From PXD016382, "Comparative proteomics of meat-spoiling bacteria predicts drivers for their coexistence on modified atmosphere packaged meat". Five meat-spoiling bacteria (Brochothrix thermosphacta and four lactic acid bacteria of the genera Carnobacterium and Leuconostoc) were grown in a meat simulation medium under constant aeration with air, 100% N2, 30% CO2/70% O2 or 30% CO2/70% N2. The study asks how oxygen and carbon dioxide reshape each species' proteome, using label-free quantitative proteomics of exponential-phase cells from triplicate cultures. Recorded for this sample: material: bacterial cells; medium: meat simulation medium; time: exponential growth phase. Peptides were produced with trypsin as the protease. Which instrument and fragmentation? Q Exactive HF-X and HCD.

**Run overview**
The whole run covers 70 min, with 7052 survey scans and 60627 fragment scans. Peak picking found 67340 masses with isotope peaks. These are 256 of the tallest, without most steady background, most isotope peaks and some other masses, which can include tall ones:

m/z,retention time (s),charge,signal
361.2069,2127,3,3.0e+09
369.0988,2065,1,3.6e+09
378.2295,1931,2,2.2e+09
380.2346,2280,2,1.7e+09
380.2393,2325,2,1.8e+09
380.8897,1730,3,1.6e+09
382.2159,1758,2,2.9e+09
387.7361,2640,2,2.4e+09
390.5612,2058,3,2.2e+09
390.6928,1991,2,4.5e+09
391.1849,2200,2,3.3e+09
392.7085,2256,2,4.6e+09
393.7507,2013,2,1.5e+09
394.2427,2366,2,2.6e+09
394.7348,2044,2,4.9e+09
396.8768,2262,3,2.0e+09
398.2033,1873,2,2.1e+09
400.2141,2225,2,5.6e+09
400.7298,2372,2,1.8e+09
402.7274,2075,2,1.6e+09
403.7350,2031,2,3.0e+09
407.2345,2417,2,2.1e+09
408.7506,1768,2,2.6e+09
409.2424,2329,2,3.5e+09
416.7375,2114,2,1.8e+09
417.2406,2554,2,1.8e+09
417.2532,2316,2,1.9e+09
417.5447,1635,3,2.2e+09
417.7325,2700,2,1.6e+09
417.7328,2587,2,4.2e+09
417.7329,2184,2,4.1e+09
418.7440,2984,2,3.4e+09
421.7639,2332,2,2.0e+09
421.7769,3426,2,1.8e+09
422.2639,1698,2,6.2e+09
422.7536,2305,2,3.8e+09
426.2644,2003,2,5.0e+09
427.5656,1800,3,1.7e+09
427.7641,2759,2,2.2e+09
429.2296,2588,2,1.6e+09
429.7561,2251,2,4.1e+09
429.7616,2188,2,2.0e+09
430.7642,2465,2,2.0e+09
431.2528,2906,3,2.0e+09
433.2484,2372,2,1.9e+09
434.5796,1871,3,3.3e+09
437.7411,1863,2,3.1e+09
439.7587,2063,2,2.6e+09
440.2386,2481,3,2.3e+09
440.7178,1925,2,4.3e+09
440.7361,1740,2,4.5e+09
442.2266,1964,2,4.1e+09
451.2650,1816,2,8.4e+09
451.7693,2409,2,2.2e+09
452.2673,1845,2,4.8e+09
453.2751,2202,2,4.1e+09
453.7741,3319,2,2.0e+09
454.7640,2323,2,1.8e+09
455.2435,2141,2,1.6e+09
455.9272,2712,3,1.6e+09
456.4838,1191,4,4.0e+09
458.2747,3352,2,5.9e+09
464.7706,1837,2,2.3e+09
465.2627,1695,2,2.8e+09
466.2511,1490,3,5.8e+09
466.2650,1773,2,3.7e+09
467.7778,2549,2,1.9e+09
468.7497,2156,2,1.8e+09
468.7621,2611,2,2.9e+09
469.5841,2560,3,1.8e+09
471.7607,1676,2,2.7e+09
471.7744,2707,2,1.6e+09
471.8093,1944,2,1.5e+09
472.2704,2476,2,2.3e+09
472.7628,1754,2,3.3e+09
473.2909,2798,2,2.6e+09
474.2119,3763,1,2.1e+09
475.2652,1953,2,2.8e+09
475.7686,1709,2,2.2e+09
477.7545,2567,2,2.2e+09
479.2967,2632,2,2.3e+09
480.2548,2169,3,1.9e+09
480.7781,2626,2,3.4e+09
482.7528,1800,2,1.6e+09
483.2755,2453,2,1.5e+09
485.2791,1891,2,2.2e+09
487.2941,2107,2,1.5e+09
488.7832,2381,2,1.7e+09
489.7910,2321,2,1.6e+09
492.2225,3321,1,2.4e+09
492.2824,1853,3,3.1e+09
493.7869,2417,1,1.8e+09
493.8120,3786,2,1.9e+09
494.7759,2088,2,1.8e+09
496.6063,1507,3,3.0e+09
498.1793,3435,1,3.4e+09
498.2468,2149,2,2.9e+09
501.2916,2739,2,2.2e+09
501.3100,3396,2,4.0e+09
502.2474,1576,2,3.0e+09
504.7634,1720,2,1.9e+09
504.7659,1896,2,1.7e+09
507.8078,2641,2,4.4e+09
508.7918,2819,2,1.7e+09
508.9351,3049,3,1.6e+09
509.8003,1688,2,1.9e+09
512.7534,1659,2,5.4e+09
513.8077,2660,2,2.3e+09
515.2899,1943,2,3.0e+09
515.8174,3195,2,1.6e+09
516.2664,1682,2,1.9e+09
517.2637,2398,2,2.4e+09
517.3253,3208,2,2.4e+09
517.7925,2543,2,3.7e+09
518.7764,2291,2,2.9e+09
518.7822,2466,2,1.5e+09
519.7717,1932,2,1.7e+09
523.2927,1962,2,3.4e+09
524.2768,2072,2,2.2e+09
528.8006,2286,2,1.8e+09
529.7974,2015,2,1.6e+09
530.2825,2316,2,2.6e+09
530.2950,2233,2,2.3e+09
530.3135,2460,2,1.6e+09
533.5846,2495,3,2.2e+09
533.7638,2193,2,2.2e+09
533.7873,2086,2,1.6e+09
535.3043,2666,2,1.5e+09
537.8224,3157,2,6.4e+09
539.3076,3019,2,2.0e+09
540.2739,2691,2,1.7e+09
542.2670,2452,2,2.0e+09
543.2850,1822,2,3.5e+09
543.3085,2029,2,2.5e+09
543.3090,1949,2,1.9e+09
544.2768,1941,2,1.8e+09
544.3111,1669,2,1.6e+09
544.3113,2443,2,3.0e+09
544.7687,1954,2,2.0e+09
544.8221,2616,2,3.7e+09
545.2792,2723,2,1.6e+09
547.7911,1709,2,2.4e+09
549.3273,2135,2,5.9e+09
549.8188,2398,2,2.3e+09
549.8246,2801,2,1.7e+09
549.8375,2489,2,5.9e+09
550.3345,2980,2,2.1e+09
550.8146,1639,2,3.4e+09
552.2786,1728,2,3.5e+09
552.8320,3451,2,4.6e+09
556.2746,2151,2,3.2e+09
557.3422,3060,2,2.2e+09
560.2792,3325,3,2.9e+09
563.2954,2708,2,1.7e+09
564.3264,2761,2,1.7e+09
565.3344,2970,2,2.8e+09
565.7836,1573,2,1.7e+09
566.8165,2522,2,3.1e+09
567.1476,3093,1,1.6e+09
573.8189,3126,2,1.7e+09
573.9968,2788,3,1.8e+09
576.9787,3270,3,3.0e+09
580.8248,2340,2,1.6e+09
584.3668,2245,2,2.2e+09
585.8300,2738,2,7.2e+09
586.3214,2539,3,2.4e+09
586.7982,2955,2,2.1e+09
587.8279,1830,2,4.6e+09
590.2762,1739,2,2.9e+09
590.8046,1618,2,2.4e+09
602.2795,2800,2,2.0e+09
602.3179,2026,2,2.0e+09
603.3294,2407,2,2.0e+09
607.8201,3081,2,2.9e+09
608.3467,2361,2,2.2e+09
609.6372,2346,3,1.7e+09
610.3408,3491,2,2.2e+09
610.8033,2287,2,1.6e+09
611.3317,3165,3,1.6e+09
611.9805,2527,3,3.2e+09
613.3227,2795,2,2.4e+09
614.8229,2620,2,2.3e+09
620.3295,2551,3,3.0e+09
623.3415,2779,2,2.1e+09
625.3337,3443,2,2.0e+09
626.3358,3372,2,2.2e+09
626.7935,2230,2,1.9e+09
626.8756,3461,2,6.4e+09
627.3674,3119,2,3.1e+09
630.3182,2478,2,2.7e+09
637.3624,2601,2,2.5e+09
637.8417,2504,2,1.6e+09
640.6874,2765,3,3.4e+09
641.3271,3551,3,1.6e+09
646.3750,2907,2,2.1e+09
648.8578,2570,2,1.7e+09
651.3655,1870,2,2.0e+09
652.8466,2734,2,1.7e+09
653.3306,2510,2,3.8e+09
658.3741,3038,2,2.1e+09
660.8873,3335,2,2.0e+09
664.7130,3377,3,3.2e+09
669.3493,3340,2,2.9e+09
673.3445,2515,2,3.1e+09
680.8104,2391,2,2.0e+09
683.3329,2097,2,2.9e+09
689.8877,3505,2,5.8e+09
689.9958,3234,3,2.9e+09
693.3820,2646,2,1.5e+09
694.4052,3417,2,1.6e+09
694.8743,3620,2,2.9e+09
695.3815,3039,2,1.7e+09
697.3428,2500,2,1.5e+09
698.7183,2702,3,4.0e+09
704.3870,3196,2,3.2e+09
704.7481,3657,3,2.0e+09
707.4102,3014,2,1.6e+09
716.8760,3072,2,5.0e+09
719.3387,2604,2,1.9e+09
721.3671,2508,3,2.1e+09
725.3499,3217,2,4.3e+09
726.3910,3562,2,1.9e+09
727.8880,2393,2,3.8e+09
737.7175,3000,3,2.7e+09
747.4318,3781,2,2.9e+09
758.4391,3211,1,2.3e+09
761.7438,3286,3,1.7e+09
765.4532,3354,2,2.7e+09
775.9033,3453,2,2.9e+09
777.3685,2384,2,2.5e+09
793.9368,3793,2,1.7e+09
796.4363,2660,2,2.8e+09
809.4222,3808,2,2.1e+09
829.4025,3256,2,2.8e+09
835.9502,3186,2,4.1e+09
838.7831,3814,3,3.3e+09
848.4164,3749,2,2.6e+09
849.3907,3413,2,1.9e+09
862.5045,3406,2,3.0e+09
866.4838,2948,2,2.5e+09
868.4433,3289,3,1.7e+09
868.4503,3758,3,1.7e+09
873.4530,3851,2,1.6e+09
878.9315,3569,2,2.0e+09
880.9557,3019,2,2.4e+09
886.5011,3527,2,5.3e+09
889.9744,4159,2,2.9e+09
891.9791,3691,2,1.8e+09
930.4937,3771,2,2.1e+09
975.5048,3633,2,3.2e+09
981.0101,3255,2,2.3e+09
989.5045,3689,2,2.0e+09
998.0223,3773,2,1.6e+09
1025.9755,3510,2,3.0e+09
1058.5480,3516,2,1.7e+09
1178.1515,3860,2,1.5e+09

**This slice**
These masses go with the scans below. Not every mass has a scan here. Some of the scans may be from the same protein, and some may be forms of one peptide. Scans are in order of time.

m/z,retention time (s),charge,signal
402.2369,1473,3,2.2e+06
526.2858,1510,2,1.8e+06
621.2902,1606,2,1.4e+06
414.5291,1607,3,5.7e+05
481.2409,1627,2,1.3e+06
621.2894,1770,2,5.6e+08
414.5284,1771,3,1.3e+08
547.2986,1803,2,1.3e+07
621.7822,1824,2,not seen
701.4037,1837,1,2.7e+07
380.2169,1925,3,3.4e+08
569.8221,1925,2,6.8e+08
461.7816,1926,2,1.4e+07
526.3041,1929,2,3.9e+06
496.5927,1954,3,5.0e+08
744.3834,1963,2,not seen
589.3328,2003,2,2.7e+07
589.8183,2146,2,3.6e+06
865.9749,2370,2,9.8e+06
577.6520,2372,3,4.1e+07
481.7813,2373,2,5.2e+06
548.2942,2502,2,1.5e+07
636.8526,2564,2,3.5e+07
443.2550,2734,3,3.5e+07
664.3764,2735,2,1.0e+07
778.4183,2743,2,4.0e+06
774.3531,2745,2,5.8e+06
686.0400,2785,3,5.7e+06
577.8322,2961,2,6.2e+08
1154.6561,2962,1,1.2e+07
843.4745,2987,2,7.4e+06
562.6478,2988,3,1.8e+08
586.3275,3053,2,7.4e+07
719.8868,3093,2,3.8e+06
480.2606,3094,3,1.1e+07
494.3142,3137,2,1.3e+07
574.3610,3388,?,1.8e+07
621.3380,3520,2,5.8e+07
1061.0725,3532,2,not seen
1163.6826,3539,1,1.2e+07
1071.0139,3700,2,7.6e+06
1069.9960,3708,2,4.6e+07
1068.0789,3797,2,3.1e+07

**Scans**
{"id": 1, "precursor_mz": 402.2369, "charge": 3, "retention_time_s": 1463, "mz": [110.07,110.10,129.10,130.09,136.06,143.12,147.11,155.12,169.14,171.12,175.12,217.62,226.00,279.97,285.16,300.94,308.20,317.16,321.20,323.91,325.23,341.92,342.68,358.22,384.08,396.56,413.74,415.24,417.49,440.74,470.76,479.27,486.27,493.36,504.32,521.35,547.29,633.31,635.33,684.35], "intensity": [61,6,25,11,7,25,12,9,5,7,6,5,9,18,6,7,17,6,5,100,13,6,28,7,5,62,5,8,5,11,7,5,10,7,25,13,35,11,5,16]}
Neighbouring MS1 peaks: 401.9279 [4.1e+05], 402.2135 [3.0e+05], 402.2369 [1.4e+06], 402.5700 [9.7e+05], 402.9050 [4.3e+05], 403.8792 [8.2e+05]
ID: [Delta:H(2)C(2)]-KGLPVHGQNTK [favoured]
Ion assignments:
  396.56 precursor-NH3+++
  110.07 immonium H
  547.29 y5
  342.68 y6++
  129.10 y1-H2O
  504.32 b5-NH3
  143.12 internal-GL-CO
  308.20 b3-NH3
  684.35 y6
  325.23 b3
  521.35 b5
  147.11 y1
  440.74 y8++
  130.09 y1-NH3
  155.12 b1
  470.76 b9-NH3++
  171.12 internal-GL
  358.22 b7++
  493.36 a5
  321.20 b6-NH3++
  479.27 b9++
  413.74 b8-NH3++

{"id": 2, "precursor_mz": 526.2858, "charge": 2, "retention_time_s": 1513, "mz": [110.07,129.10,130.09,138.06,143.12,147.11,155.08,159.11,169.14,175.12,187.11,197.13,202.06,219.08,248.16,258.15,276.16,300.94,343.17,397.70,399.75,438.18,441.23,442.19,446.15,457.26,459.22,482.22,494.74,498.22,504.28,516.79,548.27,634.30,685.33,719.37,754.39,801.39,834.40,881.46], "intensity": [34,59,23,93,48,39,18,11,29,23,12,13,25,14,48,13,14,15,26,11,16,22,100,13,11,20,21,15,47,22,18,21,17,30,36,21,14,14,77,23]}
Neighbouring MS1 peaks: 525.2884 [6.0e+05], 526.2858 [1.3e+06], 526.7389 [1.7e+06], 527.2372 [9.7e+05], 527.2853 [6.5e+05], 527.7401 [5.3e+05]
ID: GLPVHGQN[Deamidated]TK [probable]
Ion assignments:
  441.23 y8++
  129.10 y1-H2O
  143.12 a2
  248.16 y2
  147.11 y1
  685.33 y6
  110.07 immonium H
  634.30 internal-PVHGQN[Deamidated]
  343.17 y6++
  130.09 y1-NH3
  881.46 y8
  438.18 internal-HGQN[Deamidated]
  548.27 y5

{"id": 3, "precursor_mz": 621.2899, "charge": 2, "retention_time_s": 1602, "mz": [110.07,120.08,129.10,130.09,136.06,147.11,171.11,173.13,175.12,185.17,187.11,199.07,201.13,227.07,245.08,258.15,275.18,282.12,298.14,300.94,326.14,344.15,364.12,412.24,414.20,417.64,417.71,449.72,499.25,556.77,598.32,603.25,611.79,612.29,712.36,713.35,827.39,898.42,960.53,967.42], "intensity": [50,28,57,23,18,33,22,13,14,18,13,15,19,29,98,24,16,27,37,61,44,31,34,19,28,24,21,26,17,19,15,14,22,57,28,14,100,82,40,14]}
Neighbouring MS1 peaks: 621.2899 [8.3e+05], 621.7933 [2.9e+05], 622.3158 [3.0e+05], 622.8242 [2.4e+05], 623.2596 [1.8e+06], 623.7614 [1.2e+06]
ID: EDVADNWHQK [secure]
Ion assignments:
  827.39 y6
  245.08 b2
  898.42 y7
  129.10 y1-H2O
  612.29 precursor-H2O++
  110.07 immonium H
  326.14 b3-H2O
  147.11 y1
  344.15 b3
  227.07 b2-H2O
  414.20 y6++
  712.36 y5
  449.72 y7++
  258.15 y2-NH3
  130.09 y1-NH3
  171.11 internal-VA
  556.77 y9++
  412.24 y3
  499.25 y8++
  275.18 y2
  598.32 y4
  967.42 b8

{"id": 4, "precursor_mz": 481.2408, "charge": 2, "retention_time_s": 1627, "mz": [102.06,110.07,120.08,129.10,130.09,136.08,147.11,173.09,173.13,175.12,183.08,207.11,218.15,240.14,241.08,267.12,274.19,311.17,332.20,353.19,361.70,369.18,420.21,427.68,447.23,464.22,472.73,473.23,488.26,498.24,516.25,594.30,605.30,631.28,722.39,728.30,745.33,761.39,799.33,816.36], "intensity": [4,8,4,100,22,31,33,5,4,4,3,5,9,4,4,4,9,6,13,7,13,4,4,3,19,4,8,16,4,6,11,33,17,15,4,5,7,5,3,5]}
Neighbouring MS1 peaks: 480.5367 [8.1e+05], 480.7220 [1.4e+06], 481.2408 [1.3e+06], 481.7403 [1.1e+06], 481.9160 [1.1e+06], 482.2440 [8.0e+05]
ID: EAGVSEDVR [favoured]
Ion assignments:
  605.30 y5
  274.19 y2
  761.39 y7
  173.09 a2
  175.12 y1
  102.06 a1
  183.08 b2-H2O

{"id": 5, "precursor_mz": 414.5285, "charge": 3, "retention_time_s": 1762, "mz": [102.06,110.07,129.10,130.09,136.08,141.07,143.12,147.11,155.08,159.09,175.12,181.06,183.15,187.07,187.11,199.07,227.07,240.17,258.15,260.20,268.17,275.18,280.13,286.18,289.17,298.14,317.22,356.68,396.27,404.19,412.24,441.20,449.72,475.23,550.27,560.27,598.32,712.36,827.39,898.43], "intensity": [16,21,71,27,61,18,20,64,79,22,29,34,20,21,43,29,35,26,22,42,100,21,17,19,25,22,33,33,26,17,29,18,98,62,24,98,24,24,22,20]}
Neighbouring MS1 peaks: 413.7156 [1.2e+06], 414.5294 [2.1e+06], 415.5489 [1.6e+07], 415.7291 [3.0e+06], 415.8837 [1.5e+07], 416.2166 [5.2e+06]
Same neutral mass as scan 3, at another charge, but 3 min later. The peaks in common include that scan's y1, y2, y3, y4, y5, y6, y7 and y7++.
ID: EDVADNWHQK [secure]
Ion assignments:
  449.72 y7++
  129.10 y1-H2O
  147.11 y1
  227.07 b2-H2O
  356.68 y5++
  412.24 y3
  130.09 y1-NH3
  712.36 y5
  598.32 y4
  258.15 y2-NH3
  827.39 y6
  159.09 immonium W
  110.07 immonium H
  275.18 y2
  898.43 y7
  441.20 y7-NH3++
  102.06 a1

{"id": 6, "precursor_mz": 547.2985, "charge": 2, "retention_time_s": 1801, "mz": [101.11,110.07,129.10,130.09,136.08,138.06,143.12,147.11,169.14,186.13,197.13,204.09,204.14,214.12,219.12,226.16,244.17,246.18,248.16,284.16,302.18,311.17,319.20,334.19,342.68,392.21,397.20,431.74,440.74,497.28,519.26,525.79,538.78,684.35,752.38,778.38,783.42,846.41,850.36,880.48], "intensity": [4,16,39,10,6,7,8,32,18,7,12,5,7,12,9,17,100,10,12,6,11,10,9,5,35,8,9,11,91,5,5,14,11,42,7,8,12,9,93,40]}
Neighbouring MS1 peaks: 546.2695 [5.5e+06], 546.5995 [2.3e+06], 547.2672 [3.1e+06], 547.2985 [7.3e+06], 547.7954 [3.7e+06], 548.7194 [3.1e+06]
ID: [Carbamyl]-GLPVHGQNTK [probable]
Ion assignments:
  440.74 y8++
  684.35 y6
  880.48 y8
  129.10 y1-H2O
  342.68 y6++
  147.11 y1
  169.14 internal-PV-CO
  110.07 immonium H
  783.42 y7
  197.13 internal-PV
  214.12 b2
  248.16 y2
  431.74 y8-H2O++
  538.78 precursor-NH3++
  130.09 y1-NH3
  311.17 b3
  392.21 y7++
  186.13 a2
  334.19 internal-PVH
  497.28 y9++
  101.11 immonium K

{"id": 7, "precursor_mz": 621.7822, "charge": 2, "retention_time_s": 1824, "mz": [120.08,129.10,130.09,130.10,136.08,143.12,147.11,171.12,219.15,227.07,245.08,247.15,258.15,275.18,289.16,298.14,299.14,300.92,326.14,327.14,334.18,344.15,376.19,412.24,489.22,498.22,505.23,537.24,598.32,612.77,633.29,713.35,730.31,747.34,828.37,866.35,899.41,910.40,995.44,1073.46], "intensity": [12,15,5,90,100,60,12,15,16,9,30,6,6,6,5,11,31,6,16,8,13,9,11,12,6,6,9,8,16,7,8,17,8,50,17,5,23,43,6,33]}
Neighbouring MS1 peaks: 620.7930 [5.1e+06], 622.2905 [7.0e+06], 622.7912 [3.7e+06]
Against scan 3, the neutral mass is about 0.98 Da heavier. Recurring here: scan 3's b2, b3, y1, y2, y3 and y4. Shifted by that mass: that scan's y5 to 713.35, y6 to 828.37, y7 to 899.41.
ID: EDVADN[Deamidated]WHQK [secure]
Ion assignments:
  245.08 b2
  899.41 y7
  713.35 y5
  828.37 y6
  598.32 y4
  326.14 b3-H2O
  129.10 y1-H2O
  147.11 y1
  412.24 y3
  227.07 b2-H2O
  344.15 b3
  612.77 precursor-H2O++
  275.18 y2
  258.15 y2-NH3
  130.09 y1-NH3

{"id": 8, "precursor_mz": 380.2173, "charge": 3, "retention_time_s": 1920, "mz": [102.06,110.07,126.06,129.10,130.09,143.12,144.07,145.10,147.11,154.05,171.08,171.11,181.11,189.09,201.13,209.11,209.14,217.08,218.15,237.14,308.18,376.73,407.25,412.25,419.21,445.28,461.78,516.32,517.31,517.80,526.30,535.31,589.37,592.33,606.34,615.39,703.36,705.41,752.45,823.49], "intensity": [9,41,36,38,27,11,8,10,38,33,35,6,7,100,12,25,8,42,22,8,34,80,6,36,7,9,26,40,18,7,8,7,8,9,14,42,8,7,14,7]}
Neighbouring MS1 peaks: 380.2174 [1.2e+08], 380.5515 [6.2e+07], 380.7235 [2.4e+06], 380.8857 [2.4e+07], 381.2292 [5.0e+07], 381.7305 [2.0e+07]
ID: SEVAHVANLAK [secure]
Ion assignments:
  189.09 a2
  376.73 y7++
  615.39 y6
  217.08 b2
  110.07 immonium H
  516.32 y5
  147.11 y1
  129.10 y1-H2O
  412.25 y8++
  308.18 internal-VAH
  130.09 y1-NH3
  461.78 y9++
  209.11 internal-AH
  218.15 y2
  752.45 y7
  201.13 y2-NH3
  143.12 internal-VA-CO
  102.06 immonium E
  445.28 y4
  209.14 internal-HV-CO
  237.14 internal-HV
  526.30 y10++
  823.49 y8
  181.11 internal-AH-CO
  407.25 internal-VAHV
  171.11 internal-VA

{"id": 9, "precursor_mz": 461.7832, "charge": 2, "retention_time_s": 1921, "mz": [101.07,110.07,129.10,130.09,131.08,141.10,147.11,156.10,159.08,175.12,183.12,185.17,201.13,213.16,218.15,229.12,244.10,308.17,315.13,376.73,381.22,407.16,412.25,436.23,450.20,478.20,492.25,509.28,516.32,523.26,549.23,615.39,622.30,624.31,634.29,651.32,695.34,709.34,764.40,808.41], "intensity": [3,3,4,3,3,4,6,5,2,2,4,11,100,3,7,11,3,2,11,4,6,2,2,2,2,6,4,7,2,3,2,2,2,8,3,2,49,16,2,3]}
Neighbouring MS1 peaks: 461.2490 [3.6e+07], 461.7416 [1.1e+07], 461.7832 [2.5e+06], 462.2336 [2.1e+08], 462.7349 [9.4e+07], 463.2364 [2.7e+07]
Against scan 8, this peptide measures about 216.08 Da lighter. The two peak together, so the shorter may have broken off the longer in the ion source. Recurring here: scan 8's y1, y2, y5, y6, y7++ and y8++.
ID: VAHVANLAK [secure]
Ion assignments:
  201.13 y2-NH3
  218.15 y2
  147.11 y1
  376.73 y7++
  129.10 y1-H2O
  110.07 immonium H
  130.09 y1-NH3
  308.17 b3
  615.39 y6
  516.32 y5
  412.25 y8++

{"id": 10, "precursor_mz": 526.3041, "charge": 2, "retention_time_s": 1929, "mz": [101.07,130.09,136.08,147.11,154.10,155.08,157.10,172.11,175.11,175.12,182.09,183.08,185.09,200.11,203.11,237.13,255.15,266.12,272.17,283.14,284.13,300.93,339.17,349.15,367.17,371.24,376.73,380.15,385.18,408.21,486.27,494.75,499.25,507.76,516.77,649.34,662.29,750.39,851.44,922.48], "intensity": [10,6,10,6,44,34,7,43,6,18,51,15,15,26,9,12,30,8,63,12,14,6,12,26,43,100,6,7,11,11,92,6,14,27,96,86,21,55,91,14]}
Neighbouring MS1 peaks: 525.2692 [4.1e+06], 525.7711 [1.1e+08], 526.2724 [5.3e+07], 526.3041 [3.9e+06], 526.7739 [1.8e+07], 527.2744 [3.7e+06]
ID: EVAHVANLAK [outside chance]
Ion assignments:
  376.73 y7++
  147.11 y1
  130.09 y1-NH3

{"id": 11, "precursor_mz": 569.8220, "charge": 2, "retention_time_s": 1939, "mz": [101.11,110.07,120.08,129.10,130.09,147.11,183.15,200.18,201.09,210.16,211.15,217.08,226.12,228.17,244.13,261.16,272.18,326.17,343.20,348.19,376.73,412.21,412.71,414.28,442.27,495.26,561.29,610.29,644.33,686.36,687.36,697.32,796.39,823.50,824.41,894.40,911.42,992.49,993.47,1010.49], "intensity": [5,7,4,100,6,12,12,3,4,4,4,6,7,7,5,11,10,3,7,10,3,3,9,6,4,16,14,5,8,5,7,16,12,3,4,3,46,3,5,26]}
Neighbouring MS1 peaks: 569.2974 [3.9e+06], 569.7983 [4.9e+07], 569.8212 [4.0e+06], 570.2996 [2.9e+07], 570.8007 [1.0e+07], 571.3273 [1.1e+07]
The same neutral mass as scan 8, in a different charge state and at about the same time. The peaks in common include scan 8's b2, y1 and y7++.
ID: SEVAHVANLAK [probable]
Ion assignments:
  129.10 y1-H2O
  147.11 y1
  110.07 immonium H
  130.09 y1-NH3
  217.08 b2
  376.73 y7++

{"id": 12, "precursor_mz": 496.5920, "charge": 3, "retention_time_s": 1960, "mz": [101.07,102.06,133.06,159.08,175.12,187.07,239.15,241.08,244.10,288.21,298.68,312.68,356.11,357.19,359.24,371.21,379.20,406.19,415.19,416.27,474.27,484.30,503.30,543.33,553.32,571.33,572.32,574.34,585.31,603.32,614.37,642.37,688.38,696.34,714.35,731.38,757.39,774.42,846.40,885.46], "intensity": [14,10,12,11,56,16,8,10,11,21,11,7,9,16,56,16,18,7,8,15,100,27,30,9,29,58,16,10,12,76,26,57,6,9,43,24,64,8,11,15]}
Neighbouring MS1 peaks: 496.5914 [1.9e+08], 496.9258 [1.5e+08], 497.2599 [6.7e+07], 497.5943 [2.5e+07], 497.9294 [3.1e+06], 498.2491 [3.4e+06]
ID: VRDLSADQEDAIR [secure]
Ion assignments:
  474.27 y4
  603.32 y5
  757.39 b7
  571.33 b5
  642.37 b6
  175.12 y1
  359.24 y3
  714.35 y6-NH3
  553.32 b5-H2O
  484.30 b4
  614.37 a6
  731.38 y6
  288.21 y2
  379.20 b7++
  357.19 y6-H2O++
  371.21 b3
  187.07 internal-AD
  885.46 b8
  101.07 immonium Q
  585.31 y5-H2O
  244.10 internal-DQ
  159.08 internal-SA
  846.40 y7
  102.06 immonium E
  543.33 a5
  415.19 y7-NH3++
  239.15 b2-NH3
  312.68 b6-H2O++

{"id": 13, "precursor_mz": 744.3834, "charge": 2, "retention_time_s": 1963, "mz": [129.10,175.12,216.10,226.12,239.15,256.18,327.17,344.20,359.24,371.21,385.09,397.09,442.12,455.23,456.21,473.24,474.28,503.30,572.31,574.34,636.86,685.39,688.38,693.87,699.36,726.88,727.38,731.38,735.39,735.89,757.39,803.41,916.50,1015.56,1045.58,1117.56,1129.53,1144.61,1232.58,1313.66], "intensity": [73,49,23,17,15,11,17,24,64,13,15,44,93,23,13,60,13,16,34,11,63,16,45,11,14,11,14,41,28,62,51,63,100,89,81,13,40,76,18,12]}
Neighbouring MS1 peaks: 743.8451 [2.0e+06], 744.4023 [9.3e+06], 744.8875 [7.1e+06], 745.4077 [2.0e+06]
The same neutral mass as scan 12, at another charge and at about the same time. Recurring here: scan 12's b3, b7, y1, y3, y4 and y6.
ID: VRDLSADQEDAIR [secure]
Ion assignments:
  359.24 y3
  757.39 b7
  175.12 y1
  731.38 y6
  1129.53 b10
  1232.58 y11
  239.15 b2-NH3
  474.28 y4
  371.21 b3
  1117.56 y10
  256.18 b2
Another precursor seems to contribute: TNKEVLDNASLQR, charge 2, m/z 744.40; its peaks: b2 216.10, b3 344.20, b4 473.24, y4 503.30, b5 572.31, y5 574.34, b6 685.39, y6 688.38, y7 803.41, y8 916.50, y9 1015.56, y10 1144.61

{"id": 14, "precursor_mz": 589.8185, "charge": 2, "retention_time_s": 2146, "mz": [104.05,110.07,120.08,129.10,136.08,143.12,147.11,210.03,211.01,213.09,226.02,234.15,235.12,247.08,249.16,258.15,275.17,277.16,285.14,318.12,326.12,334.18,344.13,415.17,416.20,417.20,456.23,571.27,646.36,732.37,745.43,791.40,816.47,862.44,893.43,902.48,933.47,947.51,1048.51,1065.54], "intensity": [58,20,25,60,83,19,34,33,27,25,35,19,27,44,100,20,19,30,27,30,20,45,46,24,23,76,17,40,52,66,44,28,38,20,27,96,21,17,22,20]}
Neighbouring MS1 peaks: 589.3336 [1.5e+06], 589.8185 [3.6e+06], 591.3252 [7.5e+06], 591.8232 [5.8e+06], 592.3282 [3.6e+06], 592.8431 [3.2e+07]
ID: IYGIGNNTAQK [secure]
Ion assignments:
  249.16 a2
  902.48 y9
  136.08 immonium Y
  732.37 b7
  129.10 y1-H2O
  334.18 b3
  147.11 y1
  277.16 b2
  1065.54 y10
  258.15 y2-NH3
  275.17 y2

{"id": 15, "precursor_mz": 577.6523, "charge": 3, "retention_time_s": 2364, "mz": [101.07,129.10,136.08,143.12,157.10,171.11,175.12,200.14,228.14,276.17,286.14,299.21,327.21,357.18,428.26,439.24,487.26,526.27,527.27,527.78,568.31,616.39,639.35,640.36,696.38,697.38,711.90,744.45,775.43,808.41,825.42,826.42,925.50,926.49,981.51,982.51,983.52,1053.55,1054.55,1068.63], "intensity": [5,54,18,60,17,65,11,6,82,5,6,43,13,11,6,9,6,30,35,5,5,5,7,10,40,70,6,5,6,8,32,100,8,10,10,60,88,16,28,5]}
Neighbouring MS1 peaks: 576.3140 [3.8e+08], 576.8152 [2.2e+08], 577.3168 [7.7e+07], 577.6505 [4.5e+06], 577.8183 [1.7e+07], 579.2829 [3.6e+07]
ID: GAYQDKPQVQITNLR [probable]
Ion assignments:
  136.08 immonium Y
  175.12 y1
  711.90 y12-NH3++
  101.07 a2
  1068.63 y9
  744.45 y6
  616.39 y5

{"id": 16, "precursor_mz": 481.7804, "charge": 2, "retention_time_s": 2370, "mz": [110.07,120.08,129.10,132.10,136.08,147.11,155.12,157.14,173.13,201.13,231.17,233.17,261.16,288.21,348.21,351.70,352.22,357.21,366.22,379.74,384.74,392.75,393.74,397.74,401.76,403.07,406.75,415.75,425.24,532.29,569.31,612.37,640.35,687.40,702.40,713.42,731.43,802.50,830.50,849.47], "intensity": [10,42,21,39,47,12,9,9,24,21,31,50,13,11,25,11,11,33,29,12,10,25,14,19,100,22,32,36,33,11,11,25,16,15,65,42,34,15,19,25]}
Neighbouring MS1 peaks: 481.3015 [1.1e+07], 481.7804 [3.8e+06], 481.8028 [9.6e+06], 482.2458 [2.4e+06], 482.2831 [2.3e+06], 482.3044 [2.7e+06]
ID: IFGLDNRK [probable]
Ion assignments:
  702.40 y6
  233.17 a2
  120.08 immonium F
  425.24 y7++
  849.47 y7
  129.10 y1-H2O
  261.16 b2
  147.11 y1
  532.29 y4
  351.70 y6++

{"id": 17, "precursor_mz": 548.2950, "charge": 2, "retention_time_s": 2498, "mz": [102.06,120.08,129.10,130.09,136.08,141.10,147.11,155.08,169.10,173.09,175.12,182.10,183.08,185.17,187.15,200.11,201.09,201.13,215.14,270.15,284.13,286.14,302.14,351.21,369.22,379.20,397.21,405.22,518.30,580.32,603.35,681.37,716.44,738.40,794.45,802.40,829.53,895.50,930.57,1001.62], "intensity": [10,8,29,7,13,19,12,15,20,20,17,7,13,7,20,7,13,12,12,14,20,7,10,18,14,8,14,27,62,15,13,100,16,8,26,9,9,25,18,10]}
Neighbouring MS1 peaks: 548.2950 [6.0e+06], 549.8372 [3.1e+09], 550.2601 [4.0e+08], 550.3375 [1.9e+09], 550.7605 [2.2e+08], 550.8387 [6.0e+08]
ID: EATLYLTER [secure]
Ion assignments:
  681.37 y5
  518.30 y4
  405.22 y3
  794.45 y6
  895.50 y7
  173.09 a2
  187.15 internal-TL-CO
  284.13 b3-H2O
  175.12 y1
  397.21 b4-H2O
  136.08 immonium Y
  201.09 b2
  183.08 b2-H2O
  215.14 internal-TL
  302.14 b3
  102.06 a1

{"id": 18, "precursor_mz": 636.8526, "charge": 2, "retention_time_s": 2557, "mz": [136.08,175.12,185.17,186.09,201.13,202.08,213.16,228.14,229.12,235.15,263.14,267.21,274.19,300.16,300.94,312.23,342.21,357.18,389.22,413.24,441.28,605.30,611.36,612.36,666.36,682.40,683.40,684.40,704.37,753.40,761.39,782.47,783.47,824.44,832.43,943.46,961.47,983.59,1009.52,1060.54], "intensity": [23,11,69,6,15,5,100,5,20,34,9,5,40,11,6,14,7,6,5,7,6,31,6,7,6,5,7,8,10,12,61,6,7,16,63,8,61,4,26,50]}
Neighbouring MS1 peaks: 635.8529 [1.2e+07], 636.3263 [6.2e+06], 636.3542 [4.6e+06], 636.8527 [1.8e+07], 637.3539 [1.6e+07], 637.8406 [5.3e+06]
ID: VLVEAGVSEDVR [secure]
Ion assignments:
  213.16 b2
  185.17 a2
  832.43 y8
  961.47 y9
  761.39 y7
  1060.54 y10
  274.19 y2
  605.30 y5
  229.12 internal-VE
  201.13 internal-VE-CO
  312.23 b3
  175.12 y1
  300.16 internal-VEA
  704.37 y6
  943.46 y9-H2O
  342.21 internal-LVE
  441.28 b4
  357.18 internal-VEAG
  228.14 internal-AGV
  389.22 y3

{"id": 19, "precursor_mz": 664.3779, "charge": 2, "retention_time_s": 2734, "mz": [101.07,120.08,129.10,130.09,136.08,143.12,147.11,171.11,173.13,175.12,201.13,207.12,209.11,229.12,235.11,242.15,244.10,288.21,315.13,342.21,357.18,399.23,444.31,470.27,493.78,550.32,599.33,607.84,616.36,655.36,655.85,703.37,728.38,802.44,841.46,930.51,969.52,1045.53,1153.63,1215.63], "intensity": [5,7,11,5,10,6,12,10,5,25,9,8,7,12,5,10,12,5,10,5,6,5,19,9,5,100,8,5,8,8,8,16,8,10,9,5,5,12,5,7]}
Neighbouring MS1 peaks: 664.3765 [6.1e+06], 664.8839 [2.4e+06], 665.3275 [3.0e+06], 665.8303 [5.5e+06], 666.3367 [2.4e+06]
ID: LDLQLEGDLRR [secure]
Ion assignments:
  550.32 y9++
  175.12 y1
  444.31 y3
  229.12 b2
  242.15 internal-LQ
  470.27 b4
  201.13 a2
  841.46 y7-NH3
  599.33 y5-NH3
  616.36 y5
  728.38 y6-NH3
  357.18 internal-DLQ
  1153.63 b10
  493.78 y8++
  607.84 y10++
  101.07 immonium Q
  342.21 b3
  969.52 y8-NH3

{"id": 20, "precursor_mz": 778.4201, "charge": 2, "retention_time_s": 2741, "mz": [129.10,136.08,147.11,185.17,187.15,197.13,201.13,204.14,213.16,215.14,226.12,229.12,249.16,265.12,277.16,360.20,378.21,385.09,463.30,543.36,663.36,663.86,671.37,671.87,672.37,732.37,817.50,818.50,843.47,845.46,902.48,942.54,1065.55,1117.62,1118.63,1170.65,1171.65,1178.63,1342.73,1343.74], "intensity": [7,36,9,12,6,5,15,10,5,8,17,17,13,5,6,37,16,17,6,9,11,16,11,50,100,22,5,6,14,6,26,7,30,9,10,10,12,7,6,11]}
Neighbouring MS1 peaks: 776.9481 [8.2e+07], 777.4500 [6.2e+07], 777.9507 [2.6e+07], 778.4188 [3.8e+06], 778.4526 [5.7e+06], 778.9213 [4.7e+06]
Against scan 14, this peptide measures about 377.20 Da heavier. Shared peaks include scan 14's y1, y9 and y10.
ID: LTYIYGIGNNTAQK [secure]
Ion assignments:
  360.20 b3-H2O
  136.08 immonium Y
  1065.55 y10
  902.48 y9
  732.37 y7
  378.21 b3
  147.11 y1
  215.14 b2
  1178.63 y11
  129.10 y1-H2O
  845.46 y8
  187.15 a2
  197.13 b2-H2O

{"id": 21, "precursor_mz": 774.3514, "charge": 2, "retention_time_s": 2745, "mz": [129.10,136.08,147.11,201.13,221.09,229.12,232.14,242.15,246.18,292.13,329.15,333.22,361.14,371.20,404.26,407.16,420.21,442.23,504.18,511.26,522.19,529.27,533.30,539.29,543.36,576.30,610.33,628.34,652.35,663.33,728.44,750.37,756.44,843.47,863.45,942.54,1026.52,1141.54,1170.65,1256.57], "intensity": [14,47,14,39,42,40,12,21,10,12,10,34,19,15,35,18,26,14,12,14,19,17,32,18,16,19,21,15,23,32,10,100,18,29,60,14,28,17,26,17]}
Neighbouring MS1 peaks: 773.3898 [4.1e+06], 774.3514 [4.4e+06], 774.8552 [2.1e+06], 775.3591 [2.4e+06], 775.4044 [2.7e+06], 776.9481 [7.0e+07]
ID: YGADDYLSSGVGMGR [secure]
Ion assignments:
  750.37 y8
  863.45 y9
  136.08 immonium Y
  221.09 b2
  201.13 internal-LS
  663.33 y7
  1026.52 y10
  420.21 y4
  576.30 y6
  522.19 b5
  407.16 b4
  1141.54 y11
  1256.57 y12
  292.13 b3
  232.14 y2
  504.18 b5-H2O

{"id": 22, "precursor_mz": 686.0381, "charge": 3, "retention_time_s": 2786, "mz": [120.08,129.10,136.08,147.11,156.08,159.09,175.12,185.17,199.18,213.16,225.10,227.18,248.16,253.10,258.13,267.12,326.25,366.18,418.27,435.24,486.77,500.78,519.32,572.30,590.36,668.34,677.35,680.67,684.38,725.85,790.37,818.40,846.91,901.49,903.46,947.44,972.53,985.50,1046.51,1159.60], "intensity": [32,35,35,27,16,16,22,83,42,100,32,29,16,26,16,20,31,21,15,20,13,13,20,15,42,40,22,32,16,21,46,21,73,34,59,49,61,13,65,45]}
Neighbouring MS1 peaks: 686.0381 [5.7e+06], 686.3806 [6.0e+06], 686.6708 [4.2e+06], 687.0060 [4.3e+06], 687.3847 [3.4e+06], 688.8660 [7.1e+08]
ID: no peptide assigned

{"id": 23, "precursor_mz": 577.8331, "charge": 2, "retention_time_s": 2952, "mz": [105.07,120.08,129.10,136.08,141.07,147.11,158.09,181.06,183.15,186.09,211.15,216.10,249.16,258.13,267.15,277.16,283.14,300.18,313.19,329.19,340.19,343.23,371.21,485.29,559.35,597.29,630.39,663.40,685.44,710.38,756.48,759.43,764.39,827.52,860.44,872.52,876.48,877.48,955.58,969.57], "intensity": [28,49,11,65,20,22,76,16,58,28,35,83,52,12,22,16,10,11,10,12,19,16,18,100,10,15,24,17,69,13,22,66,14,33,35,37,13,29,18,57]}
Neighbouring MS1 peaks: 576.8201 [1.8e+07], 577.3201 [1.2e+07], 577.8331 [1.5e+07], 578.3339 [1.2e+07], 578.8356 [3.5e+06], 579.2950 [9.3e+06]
ID: NAPLEAADLIK [secure]
Ion assignments:
  485.29 y9++
  158.09 a2
  759.43 y7
  969.57 y9
  872.52 y8
  186.09 b2
  630.39 y6
  147.11 y1
  340.19 internal-PLE
  371.21 y7-H2O++
  597.29 internal-PLEAAD
  129.10 y1-H2O
  559.35 y5
  283.14 b3

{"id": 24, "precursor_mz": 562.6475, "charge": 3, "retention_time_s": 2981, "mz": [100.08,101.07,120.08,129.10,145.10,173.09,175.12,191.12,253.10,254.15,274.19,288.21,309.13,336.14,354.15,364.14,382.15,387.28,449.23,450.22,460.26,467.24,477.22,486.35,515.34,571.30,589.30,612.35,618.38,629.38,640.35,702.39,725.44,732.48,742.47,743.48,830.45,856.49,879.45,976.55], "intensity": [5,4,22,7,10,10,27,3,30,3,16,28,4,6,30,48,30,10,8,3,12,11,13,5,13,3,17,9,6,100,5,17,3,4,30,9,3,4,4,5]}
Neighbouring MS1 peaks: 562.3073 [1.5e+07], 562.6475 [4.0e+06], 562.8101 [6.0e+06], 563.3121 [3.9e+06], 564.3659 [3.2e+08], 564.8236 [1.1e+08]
ID: ATVDKLDLQLEGDLR [secure]
Ion assignments:
  288.21 y2
  175.12 y1
  589.30 y5
  702.39 y6
  460.26 y4
  145.10 a2
  173.09 b2
  101.07 immonium Q
  856.49 b8
  830.45 y7
  254.15 b3-H2O

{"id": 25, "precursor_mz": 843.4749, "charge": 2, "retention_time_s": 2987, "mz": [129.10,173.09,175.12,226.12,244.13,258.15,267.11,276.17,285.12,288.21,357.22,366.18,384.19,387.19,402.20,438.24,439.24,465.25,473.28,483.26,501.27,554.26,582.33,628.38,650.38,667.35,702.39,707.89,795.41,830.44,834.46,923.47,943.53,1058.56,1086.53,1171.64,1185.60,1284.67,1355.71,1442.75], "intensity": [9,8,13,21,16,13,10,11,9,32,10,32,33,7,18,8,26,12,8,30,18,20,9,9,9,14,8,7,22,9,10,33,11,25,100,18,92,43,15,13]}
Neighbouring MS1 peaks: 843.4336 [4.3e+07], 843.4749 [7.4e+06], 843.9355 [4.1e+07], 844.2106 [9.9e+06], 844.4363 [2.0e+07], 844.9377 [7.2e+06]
Same neutral mass as scan 24, at another charge and at about the same time. The peaks in common include that scan's b2, y1, y2, y6 and y7.
ID: ATVDKLDLQLEGDLR [probable]
Ion assignments:
  288.21 y2
  1058.56 y9
  1171.64 y10
  175.12 y1
  943.53 y8
  834.46 precursor-H2O++
  628.38 b6
  830.44 y7
  650.38 y11++
  702.39 y6
  173.09 b2
  387.19 b4
  707.89 y12++
Another precursor seems to contribute: GSVSAVVYQQLDYTR, charge 2, m/z 843.44; its peaks: b3 244.13, y2 276.17, b5 402.20, y3 439.24, b6 501.27, y4 554.26, y5 667.35, y6 795.41, y7 923.47, y8 1086.53, y9 1185.60, y10 1284.67, y11 1355.71, y12 1442.75

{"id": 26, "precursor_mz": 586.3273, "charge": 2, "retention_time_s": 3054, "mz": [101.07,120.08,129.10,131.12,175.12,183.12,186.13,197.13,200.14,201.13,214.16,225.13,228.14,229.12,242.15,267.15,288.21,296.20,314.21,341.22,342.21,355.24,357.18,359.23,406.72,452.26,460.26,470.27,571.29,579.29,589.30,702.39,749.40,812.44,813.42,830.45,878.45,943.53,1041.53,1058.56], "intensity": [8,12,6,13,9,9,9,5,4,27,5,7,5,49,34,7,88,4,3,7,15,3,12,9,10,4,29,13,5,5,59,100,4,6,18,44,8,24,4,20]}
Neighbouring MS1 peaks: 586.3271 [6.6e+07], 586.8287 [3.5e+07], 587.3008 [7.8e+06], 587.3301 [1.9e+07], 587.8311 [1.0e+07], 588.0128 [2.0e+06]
Against scan 19, the neutral mass is about 156.10 Da lighter. Recurring here: that scan's b2, b3, b4 and y1. Shifted by that mass: that scan's y3 to 288.21 (y2 here), y5 to 460.26 (y4 here).
ID: LDLQLEGDLR [secure]
Ion assignments:
  702.39 y6
  288.21 y2
  589.30 y5
  229.12 b2
  830.45 y7
  242.15 internal-LQ
  460.26 y4
  201.13 a2
  943.53 y8
  1058.56 y9
  813.42 y7-NH3
  342.21 b3
  470.27 b4
  357.18 internal-DLQ
  406.72 y7-H2O++
  175.12 y1
  101.07 immonium Q
  812.44 y7-H2O
  571.29 y5-H2O
  214.16 internal-LQ-CO
  1041.53 y9-NH3
  452.26 b4-H2O
  355.24 internal-LQL
  314.21 a3

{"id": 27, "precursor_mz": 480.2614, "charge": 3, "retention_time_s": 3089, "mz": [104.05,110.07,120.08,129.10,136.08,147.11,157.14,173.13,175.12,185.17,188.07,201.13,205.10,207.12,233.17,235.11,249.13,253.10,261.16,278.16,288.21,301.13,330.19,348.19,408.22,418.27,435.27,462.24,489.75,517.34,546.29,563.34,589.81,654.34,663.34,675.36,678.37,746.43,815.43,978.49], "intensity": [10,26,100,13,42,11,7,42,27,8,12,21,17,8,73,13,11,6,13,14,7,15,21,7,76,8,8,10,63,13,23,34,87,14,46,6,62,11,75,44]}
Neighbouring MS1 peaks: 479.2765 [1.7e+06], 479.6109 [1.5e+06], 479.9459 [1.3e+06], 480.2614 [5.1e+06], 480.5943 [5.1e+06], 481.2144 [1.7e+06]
ID: IFSLYHDQFLR [secure]
Ion assignments:
  120.08 immonium F
  589.81 y9++
  408.22 y6++
  815.43 y6
  233.17 a2
  489.75 y7++
  678.37 y5
  663.34 y10++
  978.49 y7
  173.13 internal-SL-CO
  136.08 immonium Y
  563.34 y4
  175.12 y1
  110.07 immonium H
  546.29 y8++
  201.13 internal-SL
  330.19 b3-H2O
  301.13 internal-YH
  654.34 y10-H2O++
  261.16 b2
  235.11 internal-FS
  435.27 y3
  207.12 internal-FS-CO
  288.21 y2
  348.19 b3
  253.10 internal-HD

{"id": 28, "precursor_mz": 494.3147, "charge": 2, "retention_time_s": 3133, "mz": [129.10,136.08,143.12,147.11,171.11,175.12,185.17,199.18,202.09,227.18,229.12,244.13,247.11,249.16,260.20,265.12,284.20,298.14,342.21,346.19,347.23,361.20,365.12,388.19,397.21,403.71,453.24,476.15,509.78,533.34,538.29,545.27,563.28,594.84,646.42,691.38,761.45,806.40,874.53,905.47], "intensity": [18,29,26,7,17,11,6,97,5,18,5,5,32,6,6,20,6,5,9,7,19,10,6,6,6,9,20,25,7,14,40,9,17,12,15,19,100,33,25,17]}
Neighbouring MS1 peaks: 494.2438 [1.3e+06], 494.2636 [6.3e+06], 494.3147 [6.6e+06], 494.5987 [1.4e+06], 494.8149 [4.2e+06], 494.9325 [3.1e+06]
ID: IIDLSVSLK [secure]
Ion assignments:
  761.45 y7
  199.18 a2
  874.53 y8
  347.23 y3
  227.18 b2
  129.10 y1-H2O
  646.42 y6
  533.34 y5
  342.21 b3
  147.11 y1
  260.20 y2
  229.12 internal-ID

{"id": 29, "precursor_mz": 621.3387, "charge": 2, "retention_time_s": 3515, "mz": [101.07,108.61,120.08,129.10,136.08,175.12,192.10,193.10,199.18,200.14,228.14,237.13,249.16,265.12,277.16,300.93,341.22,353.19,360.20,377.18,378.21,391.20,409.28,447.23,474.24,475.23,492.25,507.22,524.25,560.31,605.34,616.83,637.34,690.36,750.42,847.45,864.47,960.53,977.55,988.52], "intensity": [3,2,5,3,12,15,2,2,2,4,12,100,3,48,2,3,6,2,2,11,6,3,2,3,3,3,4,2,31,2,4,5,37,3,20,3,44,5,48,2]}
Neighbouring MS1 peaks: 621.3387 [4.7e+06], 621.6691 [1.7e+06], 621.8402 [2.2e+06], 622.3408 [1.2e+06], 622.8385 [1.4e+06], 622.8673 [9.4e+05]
ID: TYLNLLFSDR [secure]
Ion assignments:
  237.13 a2
  265.12 b2
  977.55 y8
  864.47 y7
  637.34 y5
  524.25 y4
  750.42 y6
  175.12 y1
  136.08 immonium Y
  228.14 internal-LN
  377.18 y3
  378.21 b3
  341.22 internal-LNL
  120.08 immonium F
  960.53 y8-NH3
  492.25 b4
  605.34 b5
  200.14 internal-LN-CO
  249.16 internal-YL-CO
  475.23 b4-NH3
  847.45 y7-NH3
  391.20 internal-YLN
  474.24 b4-H2O
  360.20 b3-H2O
  277.16 internal-YL
  507.22 y4-NH3

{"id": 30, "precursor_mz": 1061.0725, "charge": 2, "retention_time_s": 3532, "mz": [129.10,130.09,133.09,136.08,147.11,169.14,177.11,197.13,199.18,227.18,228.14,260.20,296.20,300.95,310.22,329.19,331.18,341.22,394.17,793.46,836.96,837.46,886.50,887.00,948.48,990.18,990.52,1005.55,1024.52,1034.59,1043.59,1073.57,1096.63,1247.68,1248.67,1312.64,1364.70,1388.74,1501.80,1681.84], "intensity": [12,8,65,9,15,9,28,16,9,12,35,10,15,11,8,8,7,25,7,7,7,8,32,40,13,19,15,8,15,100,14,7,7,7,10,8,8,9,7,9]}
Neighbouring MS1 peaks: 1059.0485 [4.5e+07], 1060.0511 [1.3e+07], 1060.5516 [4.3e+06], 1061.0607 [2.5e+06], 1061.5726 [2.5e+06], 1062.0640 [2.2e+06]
ID: LLTEYIDTEHIDSFALIK [probable]
Ion assignments:
  147.11 y1
  1043.59 y9
  227.18 b2
  129.10 y1-H2O
  260.20 y2
  199.18 a2
  1388.74 y12
  136.08 immonium Y
  310.22 b3-H2O
  130.09 y1-NH3
  1501.80 y13
  793.46 y7

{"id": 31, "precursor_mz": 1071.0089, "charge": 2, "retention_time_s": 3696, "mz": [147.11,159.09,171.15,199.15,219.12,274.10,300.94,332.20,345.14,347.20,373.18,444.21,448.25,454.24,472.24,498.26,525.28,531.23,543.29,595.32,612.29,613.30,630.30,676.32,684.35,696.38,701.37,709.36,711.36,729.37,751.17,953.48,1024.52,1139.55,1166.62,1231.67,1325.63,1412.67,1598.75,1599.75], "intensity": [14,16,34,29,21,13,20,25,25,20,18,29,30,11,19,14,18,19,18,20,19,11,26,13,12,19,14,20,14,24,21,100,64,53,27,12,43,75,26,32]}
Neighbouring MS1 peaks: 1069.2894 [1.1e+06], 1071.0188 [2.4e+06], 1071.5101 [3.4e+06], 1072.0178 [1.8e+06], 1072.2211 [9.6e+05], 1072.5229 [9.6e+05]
ID: VVGTDAWSWDAPFNFTAEK [probable]
Ion assignments:
  953.48 y8
  1412.67 y12
  1024.52 y9
  1139.55 y10
  1325.63 y11
  171.15 a2
  1599.75 y13 13C
  448.25 y4
  199.15 b2
  1598.75 y13
  345.14 internal-GTDA
  729.37 b7
  347.20 y3
  595.32 y5
  709.36 y6
  472.24 b5
  525.28 b6-H2O
  543.29 b6
  373.18 internal-VGTD
  159.09 immonium W
  711.36 b7-H2O
  147.11 y1
  701.37 a7
  454.24 b5-H2O

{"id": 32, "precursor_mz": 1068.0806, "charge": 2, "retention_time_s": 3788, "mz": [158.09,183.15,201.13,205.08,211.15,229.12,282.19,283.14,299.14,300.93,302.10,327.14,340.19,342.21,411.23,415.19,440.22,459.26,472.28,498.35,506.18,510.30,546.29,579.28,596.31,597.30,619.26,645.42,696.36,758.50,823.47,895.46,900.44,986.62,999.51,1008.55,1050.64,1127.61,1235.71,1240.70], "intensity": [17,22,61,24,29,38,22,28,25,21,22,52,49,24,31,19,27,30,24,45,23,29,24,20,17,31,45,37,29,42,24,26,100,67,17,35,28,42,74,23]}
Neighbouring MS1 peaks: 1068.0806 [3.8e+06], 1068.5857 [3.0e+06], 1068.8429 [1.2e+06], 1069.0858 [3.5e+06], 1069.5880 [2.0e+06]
ID: NAPLEAADLIKVPAILDGEGE [probable]
Ion assignments:
  900.44 y9
  1235.71 b12
  340.19 internal-PLE
  619.26 y6
  1127.61 y11
  1008.55 b10
  597.30 internal-PLEAAD
  411.23 internal-APLE
  510.30 internal-PAILD
  283.14 b3
  895.46 b9
  342.21 internal-DLI
  205.08 y2
  506.18 y5
  1240.70 y12
  282.19 internal-APL
  302.10 internal-DGE
  579.28 b6-NH3
  415.19 internal-LDGE
  999.51 y10
  596.31 b6
  158.09 a2

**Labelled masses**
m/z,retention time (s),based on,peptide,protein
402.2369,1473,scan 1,[Delta:H(2)C(2)]-KGLPVHGQNTK (uncertain),"rpsM, if the peptide is right"
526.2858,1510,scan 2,GLPVHGQN[Deamidated]TK,rpsM
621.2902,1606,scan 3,EDVADNWHQK,gatC
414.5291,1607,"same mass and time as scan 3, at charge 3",EDVADNWHQK,gatC
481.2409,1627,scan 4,EAGVSEDVR (uncertain),"rpsM, if the peptide is right"
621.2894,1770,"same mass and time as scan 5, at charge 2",EDVADNWHQK,gatC
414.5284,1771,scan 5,EDVADNWHQK,gatC
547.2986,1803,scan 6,[Carbamyl]-GLPVHGQNTK,rpsM
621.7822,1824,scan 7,EDVADN[Deamidated]WHQK,gatC
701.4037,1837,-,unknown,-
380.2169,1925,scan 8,SEVAHVANLAK,gatC
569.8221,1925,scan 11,SEVAHVANLAK,gatC
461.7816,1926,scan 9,VAHVANLAK,gatC
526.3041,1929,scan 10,EVAHVANLAK (only a guess),"gatC, if the peptide is right"
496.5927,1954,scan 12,VRDLSADQEDAIR,rpsM
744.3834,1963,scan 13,VRDLSADQEDAIR,rpsM
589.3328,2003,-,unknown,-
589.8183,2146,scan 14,IYGIGNNTAQK,rpsM
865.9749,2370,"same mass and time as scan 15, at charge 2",GAYQDKPQVQITNLR,HD domain-containing protein (A0AB35FXJ7)
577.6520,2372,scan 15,GAYQDKPQVQITNLR,HD domain-containing protein (A0AB35FXJ7)
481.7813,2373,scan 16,IFGLDNRK,HD domain-containing protein (A0AB35FXJ7)
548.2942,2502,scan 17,EATLYLTER,Cyclase family protein (A0AB35FZK3)
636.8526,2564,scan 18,VLVEAGVSEDVR,rpsM
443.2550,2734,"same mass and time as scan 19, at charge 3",LDLQLEGDLRR,rpsM
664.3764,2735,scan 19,LDLQLEGDLRR,rpsM
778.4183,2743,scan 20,LTYIYGIGNNTAQK,rpsM
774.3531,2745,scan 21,YGADDYLSSGVGMGR,Cyclase family protein (A0AB35FZK3)
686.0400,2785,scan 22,unknown,-
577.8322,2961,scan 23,NAPLEAADLIK,gatC
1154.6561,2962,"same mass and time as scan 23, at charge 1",NAPLEAADLIK,gatC
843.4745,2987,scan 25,ATVDKLDLQLEGDLR,rpsM
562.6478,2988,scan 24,ATVDKLDLQLEGDLR,rpsM
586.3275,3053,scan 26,LDLQLEGDLR,rpsM
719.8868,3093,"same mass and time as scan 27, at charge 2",IFSLYHDQFLR,HD domain-containing protein (A0AB35FXJ7)
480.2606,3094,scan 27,IFSLYHDQFLR,HD domain-containing protein (A0AB35FXJ7)
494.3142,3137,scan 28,IIDLSVSLK,Cyclase family protein (A0AB35FZK3)
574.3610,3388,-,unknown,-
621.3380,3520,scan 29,TYLNLLFSDR,HD domain-containing protein (A0AB35FXJ7)
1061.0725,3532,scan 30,LLTEYIDTEHIDSFALIK,HD domain-containing protein (A0AB35FXJ7)
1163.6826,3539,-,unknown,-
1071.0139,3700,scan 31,VVGTDAWSWDAPFNFTAEK,Cyclase family protein (A0AB35FZK3)
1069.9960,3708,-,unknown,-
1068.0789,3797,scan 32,NAPLEAADLIKVPAILDGEGE,gatC

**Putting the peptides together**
- Scans 2, 6, 12, 13, 14, 18, 19, 20, 24, 25 and 26: 8 peptides of Small ribosomal subunit protein uS13 (rpsM, A0AB35FZL1). These scans cover residues 19-73 and 96-105 of its 123 residues. Scans 1 and 4 may belong here too.
- Scans 3, 5, 7, 8, 9, 11, 23 and 32: 5 peptides of Aspartyl/glutamyl-tRNA(Asn/Gln) amidotransferase subunit C (gatC, A0AB35G1W9). These scans cover residues 9-19, 67-76 and 82-102 of its 102 residues. Scan 10 may belong here too.
- Scans 15, 16, 27, 29 and 30: 5 peptides of HD domain-containing protein (KII88_00780, A0AB35FXJ7). These scans cover residues 4-21, 33-42, 74-88, 135-145 and 301-308 of its 314 residues.
- Scans 17, 21, 28 and 31: 4 peptides of Cyclase family protein (KII88_04220, A0AB35FZK3). These scans cover residues 3-11, 147-170 and 174-192 of its 255 residues.